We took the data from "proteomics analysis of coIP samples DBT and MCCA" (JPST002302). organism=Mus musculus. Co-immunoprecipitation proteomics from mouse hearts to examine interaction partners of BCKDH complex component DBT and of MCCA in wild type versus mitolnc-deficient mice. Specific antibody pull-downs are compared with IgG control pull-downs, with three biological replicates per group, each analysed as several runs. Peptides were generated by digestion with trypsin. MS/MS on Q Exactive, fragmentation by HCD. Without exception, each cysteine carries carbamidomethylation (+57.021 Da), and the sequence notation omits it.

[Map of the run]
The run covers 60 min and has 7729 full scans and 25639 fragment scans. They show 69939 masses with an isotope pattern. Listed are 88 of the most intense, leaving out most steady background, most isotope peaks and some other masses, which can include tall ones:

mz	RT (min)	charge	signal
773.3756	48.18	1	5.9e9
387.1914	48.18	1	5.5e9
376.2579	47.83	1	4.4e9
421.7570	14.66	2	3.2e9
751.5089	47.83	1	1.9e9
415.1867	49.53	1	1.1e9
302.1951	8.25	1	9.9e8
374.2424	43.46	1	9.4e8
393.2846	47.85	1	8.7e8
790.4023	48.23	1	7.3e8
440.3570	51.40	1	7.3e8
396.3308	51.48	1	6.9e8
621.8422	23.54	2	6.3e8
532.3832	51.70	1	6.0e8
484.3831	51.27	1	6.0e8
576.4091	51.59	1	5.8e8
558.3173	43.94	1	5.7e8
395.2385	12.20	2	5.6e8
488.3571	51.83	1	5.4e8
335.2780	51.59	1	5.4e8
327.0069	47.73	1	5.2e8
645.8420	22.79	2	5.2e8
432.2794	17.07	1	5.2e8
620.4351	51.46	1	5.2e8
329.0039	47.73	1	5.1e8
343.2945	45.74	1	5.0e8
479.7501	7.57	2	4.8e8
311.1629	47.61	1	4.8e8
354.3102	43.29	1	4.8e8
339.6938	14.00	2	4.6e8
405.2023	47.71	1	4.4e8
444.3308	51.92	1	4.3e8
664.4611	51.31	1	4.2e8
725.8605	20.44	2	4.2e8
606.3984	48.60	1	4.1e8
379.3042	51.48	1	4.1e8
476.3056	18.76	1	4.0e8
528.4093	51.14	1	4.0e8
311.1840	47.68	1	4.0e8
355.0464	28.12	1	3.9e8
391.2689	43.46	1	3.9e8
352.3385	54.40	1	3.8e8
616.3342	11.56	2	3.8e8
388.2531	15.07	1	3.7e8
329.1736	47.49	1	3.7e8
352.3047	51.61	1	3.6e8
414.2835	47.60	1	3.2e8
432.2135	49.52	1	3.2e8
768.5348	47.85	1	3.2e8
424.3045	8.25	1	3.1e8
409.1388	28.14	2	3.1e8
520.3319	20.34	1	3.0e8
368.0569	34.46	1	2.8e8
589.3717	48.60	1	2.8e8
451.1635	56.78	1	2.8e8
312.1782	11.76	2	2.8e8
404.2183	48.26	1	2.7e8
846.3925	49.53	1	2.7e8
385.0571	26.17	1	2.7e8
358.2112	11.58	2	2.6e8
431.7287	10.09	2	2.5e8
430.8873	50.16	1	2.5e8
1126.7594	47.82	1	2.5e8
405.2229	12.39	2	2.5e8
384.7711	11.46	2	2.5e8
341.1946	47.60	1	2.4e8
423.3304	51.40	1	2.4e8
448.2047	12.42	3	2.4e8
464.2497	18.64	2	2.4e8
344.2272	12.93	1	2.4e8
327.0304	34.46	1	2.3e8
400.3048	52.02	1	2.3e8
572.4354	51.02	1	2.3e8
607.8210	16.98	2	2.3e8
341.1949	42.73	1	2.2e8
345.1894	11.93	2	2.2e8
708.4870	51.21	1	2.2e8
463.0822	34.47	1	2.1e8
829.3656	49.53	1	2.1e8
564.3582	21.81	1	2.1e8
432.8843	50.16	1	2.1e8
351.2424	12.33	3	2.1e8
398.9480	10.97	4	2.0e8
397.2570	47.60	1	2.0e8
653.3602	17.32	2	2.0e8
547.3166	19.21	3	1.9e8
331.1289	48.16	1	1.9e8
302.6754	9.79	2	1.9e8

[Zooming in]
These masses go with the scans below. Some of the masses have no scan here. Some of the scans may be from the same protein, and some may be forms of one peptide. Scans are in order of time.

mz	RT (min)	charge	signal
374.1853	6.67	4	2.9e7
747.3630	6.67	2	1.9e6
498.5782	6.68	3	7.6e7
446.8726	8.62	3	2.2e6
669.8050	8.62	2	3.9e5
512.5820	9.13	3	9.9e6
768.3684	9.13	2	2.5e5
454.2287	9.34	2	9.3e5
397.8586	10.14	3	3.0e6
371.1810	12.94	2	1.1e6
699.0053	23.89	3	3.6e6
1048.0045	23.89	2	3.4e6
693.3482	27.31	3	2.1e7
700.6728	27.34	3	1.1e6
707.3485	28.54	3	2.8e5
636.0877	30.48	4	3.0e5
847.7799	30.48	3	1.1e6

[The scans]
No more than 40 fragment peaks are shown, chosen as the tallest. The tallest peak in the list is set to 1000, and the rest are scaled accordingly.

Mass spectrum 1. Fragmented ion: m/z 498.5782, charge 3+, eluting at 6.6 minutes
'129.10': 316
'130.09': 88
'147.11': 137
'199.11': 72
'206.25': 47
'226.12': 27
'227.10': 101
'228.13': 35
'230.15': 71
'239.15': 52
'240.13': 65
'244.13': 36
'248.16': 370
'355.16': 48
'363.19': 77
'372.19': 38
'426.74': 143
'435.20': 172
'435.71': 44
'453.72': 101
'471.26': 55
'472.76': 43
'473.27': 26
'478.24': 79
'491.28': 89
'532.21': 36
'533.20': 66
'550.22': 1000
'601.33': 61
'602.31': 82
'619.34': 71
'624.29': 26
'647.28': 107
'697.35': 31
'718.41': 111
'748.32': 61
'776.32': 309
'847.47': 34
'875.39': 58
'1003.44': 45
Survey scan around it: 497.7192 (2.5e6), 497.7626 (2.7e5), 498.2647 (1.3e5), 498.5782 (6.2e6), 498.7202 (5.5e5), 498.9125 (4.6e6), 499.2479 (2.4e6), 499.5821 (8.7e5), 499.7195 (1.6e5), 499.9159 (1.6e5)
Top candidate: RYDDPEVQKDTK [0.99]
Source protein: Stress-70 protein, mitochondrial (Hspa9, P38647)
Annotated peaks:
550.22  b4
248.16  y2
129.10  y1-H2O
776.32  b6
435.20  b3
147.11  y1
718.41  y6
647.28  b5
227.10  int(PE)
491.28  y4
130.09  y1-NH3
602.31  y5-NH3
363.19  y3
199.11  int(PE-CO)
230.15  y2-H2O
619.34  y5
533.20  b4-NH3
748.32  a6
601.33  y5-H2O
875.39  b7
471.26  int(VQKD)
1003.44  b8
472.76  y8^2+
372.19  int(QKD)
244.13  int(KD)
532.21  b4-H2O
228.13  int(VQ)
697.35  int(PEVQKD)
473.27  y4-H2O

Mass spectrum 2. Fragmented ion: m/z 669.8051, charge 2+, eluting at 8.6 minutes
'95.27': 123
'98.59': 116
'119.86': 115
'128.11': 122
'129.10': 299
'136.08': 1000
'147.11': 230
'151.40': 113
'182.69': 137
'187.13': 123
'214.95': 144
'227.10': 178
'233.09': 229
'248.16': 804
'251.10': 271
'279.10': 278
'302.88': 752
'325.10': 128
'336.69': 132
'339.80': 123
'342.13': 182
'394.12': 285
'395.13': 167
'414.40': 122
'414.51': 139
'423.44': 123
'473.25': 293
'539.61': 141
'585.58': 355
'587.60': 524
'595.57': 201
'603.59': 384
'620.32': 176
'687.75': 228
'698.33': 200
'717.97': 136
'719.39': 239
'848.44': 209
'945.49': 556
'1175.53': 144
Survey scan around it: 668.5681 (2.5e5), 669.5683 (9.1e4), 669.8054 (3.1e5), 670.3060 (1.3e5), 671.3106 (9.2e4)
Top candidate: YDDPEVQ(+0.98)KDTK [0.85]; alternatively none of these [0.15]
Source protein: Stress-70 protein, mitochondrial (Hspa9, P38647)
Annotated peaks:
136.08  immonium Y
248.16  y2
945.49  y8
129.10  y1-H2O
473.25  y8^2+
394.12  b3
279.10  b2
251.10  a2
719.39  y6
147.11  y1
848.44  y7
698.33  int(PEVQ(+0.98)KD)
342.13  int(DPE)
227.10  int(PE)
620.32  y5
1175.53  y10

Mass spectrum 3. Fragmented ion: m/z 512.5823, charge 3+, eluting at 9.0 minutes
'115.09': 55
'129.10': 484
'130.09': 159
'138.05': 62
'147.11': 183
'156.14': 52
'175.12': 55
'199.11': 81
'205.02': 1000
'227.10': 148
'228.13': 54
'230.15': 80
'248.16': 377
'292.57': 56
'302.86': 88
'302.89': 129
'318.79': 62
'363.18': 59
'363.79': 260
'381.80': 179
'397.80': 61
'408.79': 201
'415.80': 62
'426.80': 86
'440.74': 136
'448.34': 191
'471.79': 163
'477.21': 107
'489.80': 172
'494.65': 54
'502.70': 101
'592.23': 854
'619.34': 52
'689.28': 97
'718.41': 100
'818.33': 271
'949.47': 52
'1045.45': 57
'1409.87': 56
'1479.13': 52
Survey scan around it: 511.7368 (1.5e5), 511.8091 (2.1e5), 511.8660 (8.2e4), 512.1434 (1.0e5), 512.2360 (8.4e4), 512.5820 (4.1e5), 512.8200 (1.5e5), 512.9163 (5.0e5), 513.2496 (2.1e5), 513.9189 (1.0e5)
Relative to scan 1, the neutral mass is about 42.01 Da heavier. The peaks in common include scan 1's y1, y2, y3, y5 and y6. Moved by the same mass: that scan's b3 to 477.21, b4 to 592.23, b5 to 689.28, b6 to 818.33, b8 to 1045.45.
Top candidate: (+42.01)-RYDDPEVQKDTK [0.80]; alternatively none of these [0.20]
Source protein: Stress-70 protein, mitochondrial (Hspa9, P38647), if the peptide is right
Annotated peaks:
592.23  b4
129.10  y1-H2O
248.16  y2
818.33  b6
147.11  y1
130.09  y1-NH3
477.21  b3
718.41  y6
689.28  b5
230.15  y2-H2O
363.18  y3
1045.45  b8
619.34  y5

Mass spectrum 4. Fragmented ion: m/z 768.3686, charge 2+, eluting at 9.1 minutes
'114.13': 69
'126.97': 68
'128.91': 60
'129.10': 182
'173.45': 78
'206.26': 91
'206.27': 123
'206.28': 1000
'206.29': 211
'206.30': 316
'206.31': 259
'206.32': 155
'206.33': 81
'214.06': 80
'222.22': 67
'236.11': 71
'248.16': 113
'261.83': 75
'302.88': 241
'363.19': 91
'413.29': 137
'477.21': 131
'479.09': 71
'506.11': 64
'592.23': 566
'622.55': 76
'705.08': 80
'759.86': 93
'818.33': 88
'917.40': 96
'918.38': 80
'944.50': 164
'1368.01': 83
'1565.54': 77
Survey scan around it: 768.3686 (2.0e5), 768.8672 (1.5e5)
Relative to scan 1, the neutral mass is about 42.01 Da heavier. The peaks in common include that scan's y2 and y3. Moved by the same mass: that scan's b3 to 477.21, b4 to 592.23, b6 to 818.33, b7 to 917.40.
Top candidate: (+42.01)-RYDDPEVQKDTK [0.65]; alternatively none of these [0.35]
Source protein: Stress-70 protein, mitochondrial (Hspa9, P38647), if the peptide is right
Annotated peaks:
592.23  b4
129.10  y1-H2O
944.50  y8
477.21  b3
248.16  y2
917.40  b7
363.19  y3
818.33  b6

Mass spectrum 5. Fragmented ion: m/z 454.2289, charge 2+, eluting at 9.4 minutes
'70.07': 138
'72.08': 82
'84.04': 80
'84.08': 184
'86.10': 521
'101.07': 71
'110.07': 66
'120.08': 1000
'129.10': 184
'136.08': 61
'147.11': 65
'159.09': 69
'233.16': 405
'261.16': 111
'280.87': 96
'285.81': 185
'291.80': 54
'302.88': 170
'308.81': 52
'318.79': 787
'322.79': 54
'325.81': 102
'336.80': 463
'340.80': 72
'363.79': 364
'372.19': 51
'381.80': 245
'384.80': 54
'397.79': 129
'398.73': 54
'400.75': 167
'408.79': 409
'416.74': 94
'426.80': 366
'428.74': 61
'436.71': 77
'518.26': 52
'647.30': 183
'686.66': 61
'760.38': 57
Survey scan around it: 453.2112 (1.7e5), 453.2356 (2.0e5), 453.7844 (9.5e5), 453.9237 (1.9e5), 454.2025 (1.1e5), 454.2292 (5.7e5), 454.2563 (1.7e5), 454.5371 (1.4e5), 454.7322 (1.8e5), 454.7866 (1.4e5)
Top candidate: FLEQQ(+0.98)NK [0.45]; alternatively FLEQQN(+0.98)K [0.25]; alternatively FLEQ(+0.98)QNK [0.05]; alternatively none of these [0.25]
Source protein: Keratin, type II cytoskeletal 5 (KRT5, P13647, Homo sapiens) (or a close relative), a common contaminant, if the peptide is right
Annotated peaks (top candidate):
120.08  immonium F
86.10  immonium L/I
233.16  a2
84.08  immonium K-NH3
129.10  y1-H2O
647.30  b5
261.16  b2
84.04  immonium E-H2O
101.07  immonium Q
147.11  y1
760.38  y6
518.26  b4
372.19  b3-H2O

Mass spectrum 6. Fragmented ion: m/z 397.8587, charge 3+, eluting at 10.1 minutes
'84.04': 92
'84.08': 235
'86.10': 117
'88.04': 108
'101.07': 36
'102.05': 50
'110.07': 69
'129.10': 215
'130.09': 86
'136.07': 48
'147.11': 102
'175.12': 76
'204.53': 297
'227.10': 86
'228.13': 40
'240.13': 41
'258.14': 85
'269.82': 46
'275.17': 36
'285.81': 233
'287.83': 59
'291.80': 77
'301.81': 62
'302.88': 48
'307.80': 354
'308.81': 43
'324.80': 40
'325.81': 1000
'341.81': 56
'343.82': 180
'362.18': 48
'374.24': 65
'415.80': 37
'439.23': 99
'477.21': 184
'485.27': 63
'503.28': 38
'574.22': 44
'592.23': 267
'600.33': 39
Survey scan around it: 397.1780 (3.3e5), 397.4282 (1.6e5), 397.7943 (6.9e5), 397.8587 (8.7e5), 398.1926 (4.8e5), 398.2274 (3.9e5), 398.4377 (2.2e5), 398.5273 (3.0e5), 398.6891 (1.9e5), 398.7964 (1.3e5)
Top candidate: (+42.01)-RYDDPEVQK [0.80]; alternatively none of these [0.20]
Source protein: Stress-70 protein, mitochondrial (Hspa9, P38647), if the peptide is right
Annotated peaks:
592.23  b4
84.08  immonium K-NH3
129.10  y1-H2O
477.21  b3
88.04  immonium D
147.11  y1
84.04  immonium E-H2O
130.09  y1-NH3
258.14  y2-NH3
374.24  y3
485.27  y4-H2O
102.05  immonium E
136.07  immonium Y
362.18  b2
574.22  b4-H2O
600.33  y5
503.28  y4
101.07  immonium Q
275.17  y2

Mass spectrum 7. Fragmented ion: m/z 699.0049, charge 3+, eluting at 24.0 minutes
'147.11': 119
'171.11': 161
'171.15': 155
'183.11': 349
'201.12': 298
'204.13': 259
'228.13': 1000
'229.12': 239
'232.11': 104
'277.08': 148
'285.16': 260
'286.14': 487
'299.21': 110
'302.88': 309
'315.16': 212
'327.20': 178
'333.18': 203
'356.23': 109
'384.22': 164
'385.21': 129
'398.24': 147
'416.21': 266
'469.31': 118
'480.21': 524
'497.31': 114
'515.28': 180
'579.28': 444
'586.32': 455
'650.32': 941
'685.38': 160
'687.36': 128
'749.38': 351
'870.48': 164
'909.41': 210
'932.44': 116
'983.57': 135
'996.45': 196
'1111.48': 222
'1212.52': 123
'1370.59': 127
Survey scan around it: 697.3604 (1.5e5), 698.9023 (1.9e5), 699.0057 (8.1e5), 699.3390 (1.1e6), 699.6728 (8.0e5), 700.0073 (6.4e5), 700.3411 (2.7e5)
Top candidate: GAVVGIDLGTTN(+0.98)SCVAVM(+15.99)EGK [0.99]
Source protein: Stress-70 protein, mitochondrial (Hspa9, P38647)
Annotated peaks:
228.13  b3
650.32  y6
480.21  y4
286.14  int(GID)
586.32  y6-CH4SO
579.28  y5
749.38  y7
201.12  int(ID-CO)
416.21  y4-CH4SO
204.13  y2
229.12  int(ID)
1111.48  y10
315.16  y3-H2O
909.41  y8
333.18  y3
996.45  y9
515.28  y5-CH4SO
327.20  b4
384.22  b5
171.11  int(AV)
685.38  y7-CH4SO
277.08  int(M(+15.99)E)
385.21  int(VGID)
1370.59  y13
1212.52  y11
147.11  y1
469.31  a6
932.44  y9-CH4SO
497.31  b6
299.21  a4
356.23  a5

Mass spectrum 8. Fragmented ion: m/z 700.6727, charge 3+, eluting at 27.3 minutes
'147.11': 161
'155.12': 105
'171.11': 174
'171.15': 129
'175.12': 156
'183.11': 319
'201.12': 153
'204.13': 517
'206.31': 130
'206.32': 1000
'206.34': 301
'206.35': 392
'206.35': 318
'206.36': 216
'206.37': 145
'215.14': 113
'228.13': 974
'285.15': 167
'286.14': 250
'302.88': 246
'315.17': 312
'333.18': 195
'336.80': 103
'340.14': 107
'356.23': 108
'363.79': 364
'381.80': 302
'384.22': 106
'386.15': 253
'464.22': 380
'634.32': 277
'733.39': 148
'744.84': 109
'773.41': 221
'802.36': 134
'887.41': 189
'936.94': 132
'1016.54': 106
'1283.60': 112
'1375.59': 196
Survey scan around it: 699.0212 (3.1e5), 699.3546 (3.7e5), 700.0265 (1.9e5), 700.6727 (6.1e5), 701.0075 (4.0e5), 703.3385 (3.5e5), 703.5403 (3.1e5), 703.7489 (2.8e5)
Top candidate: none found

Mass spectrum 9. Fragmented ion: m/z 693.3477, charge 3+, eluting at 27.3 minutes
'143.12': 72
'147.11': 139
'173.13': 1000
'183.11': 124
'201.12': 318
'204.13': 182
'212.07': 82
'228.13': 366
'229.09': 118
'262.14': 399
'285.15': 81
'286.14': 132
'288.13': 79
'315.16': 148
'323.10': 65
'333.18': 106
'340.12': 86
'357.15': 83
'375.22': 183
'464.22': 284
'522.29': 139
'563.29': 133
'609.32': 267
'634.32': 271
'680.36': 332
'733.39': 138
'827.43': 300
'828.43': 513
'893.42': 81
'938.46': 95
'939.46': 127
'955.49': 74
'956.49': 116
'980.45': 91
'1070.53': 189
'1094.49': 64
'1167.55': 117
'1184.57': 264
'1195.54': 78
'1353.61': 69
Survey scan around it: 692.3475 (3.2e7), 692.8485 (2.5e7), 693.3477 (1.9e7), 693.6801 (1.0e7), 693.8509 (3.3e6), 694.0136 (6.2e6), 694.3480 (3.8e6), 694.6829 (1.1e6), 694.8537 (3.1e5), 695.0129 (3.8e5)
Against scan 7, the neutral mass is about 16.97 Da lighter. The peaks in common include scan 7's b3, y1, y2 and y3. Moved by the same mass: scan 7's y10 to 1094.49, y11 to 1195.54, y13 to 1353.61.
Top candidate: GAVVGIDLGTTNSCVAVMEGK [0.99]
Source protein: Stress-70 protein, mitochondrial (Hspa9, P38647)
Annotated peaks:
228.13  b3
464.22  y4
634.32  y6
204.13  y2
315.16  y3-H2O
147.11  y1
733.39  y7
563.29  y5
286.14  int(GID)
333.18  y3
980.45  y9
893.42  y8
1195.54  y11
1353.61  y13
1094.49  y10
Looks chimeric with: SLNNQFASFIDK, charge 2, m/z 692.35; its peaks: b2 201.12, y2 262.14, y3 375.22, y4 522.29, y5 609.32, y6 680.36, y7 827.43, y8 955.49

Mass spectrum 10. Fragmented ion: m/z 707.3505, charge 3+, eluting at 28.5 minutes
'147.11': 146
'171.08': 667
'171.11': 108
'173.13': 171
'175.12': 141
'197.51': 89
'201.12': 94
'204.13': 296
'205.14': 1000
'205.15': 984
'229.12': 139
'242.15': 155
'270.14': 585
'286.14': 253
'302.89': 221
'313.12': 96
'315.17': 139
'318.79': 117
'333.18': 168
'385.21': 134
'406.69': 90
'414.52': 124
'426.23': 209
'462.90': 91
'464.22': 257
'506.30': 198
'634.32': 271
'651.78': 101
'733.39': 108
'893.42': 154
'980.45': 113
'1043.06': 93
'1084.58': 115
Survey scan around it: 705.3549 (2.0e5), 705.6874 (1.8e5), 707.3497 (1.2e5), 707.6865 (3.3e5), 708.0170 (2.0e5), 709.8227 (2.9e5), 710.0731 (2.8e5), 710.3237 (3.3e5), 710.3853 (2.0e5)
Against scan 9, the neutral mass is about 42.01 Da heavier. The peaks in common include that scan's y1, y2, y3, y4, y6, y7, y8 and y9. Moved by the same mass: that scan's b3 to 270.14.
Top candidate: (+42.01)-GAVVGIDLGTTNSCVAVMEGK [0.90]
Source protein: Stress-70 protein, mitochondrial (Hspa9, P38647)
Annotated peaks:
171.08  b2
270.14  b3
204.13  y2
634.32  y6
464.22  y4
286.14  int(GID)
426.23  b5
333.18  y3
242.15  a3
893.42  y8
147.11  y1
229.12  int(ID)
315.17  y3-H2O
385.21  int(VGID)
980.45  y9
171.11  int(AV)
733.39  y7
201.12  int(ID-CO)

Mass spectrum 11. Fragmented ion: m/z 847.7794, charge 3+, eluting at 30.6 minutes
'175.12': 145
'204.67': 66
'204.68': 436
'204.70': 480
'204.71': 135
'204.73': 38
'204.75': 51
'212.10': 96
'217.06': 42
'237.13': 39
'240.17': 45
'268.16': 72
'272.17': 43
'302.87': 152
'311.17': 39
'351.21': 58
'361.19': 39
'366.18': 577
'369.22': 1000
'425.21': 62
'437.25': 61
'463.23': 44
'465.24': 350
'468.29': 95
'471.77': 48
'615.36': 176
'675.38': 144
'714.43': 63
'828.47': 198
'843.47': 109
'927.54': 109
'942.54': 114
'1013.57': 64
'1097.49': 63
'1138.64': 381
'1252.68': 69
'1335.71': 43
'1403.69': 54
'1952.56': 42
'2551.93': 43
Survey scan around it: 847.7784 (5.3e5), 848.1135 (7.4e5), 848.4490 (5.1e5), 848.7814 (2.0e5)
Top candidate: DLHVPIPAVAEM(+15.99)NPNVNVFVPPR [0.99]
Source protein: Immunoglobulin heavy constant mu (Ighm, P01872)
Annotated peaks:
369.22  y3
366.18  b3
1138.64  y10
465.24  b4
828.47  y7
615.36  y5
175.12  y1
675.38  b6
942.54  b9
843.47  b8
927.54  y8
212.10  int(NP)
468.29  y4
268.16  int(PAV)
1252.68  y11
1013.57  b10
714.43  y6
425.21  int(NPNV)
437.25  a4
351.21  y3-H2O
1403.69  b13
471.77  b9^2+
272.17  y2
1335.71  y12-CH4SO
237.13  int(HV)
361.19  int(NVF)
311.17  int(PNV)

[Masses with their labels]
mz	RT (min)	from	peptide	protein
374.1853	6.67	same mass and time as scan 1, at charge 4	RYDDPEVQKDTK	Hspa9
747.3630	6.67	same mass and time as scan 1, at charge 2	RYDDPEVQKDTK	Hspa9
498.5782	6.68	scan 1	RYDDPEVQKDTK	Hspa9
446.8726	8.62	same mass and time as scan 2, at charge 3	YDDPEVQ(+0.98)KDTK	Hspa9
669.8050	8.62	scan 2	YDDPEVQ(+0.98)KDTK	Hspa9
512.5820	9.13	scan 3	(+42.01)-RYDDPEVQKDTK (uncertain)	Hspa9, if the peptide is right
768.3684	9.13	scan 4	(+42.01)-RYDDPEVQKDTK (uncertain)	Hspa9, if the peptide is right
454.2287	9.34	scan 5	FLEQQ(+0.98)NK (only a guess)	KRT5 of Homo sapiens (or a close relative), a contaminant, if the peptide is right
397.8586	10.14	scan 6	(+42.01)-RYDDPEVQK (uncertain)	Hspa9, if the peptide is right
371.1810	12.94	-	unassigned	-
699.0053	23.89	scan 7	GAVVGIDLGTTN(+0.98)SCVAVM(+15.99)EGK	Hspa9
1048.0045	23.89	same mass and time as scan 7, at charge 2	GAVVGIDLGTTN(+0.98)SCVAVM(+15.99)EGK	Hspa9
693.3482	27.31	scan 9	GAVVGIDLGTTNSCVAVMEGK	Hspa9
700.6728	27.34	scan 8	unassigned	-
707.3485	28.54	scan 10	(+42.01)-GAVVGIDLGTTNSCVAVMEGK	Hspa9
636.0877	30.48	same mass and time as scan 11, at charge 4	DLHVPIPAVAEM(+15.99)NPNVNVFVPPR	Ighm
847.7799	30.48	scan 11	DLHVPIPAVAEM(+15.99)NPNVNVFVPPR	Ighm

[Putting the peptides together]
- Scans 1, 2, 7, 9 and 10: 3 peptides of Stress-70 protein, mitochondrial (Hspa9, P38647). These scans cover residues 53-73 and 127-138 of its 679 residues. Scans 3, 4 and 6 may belong here too.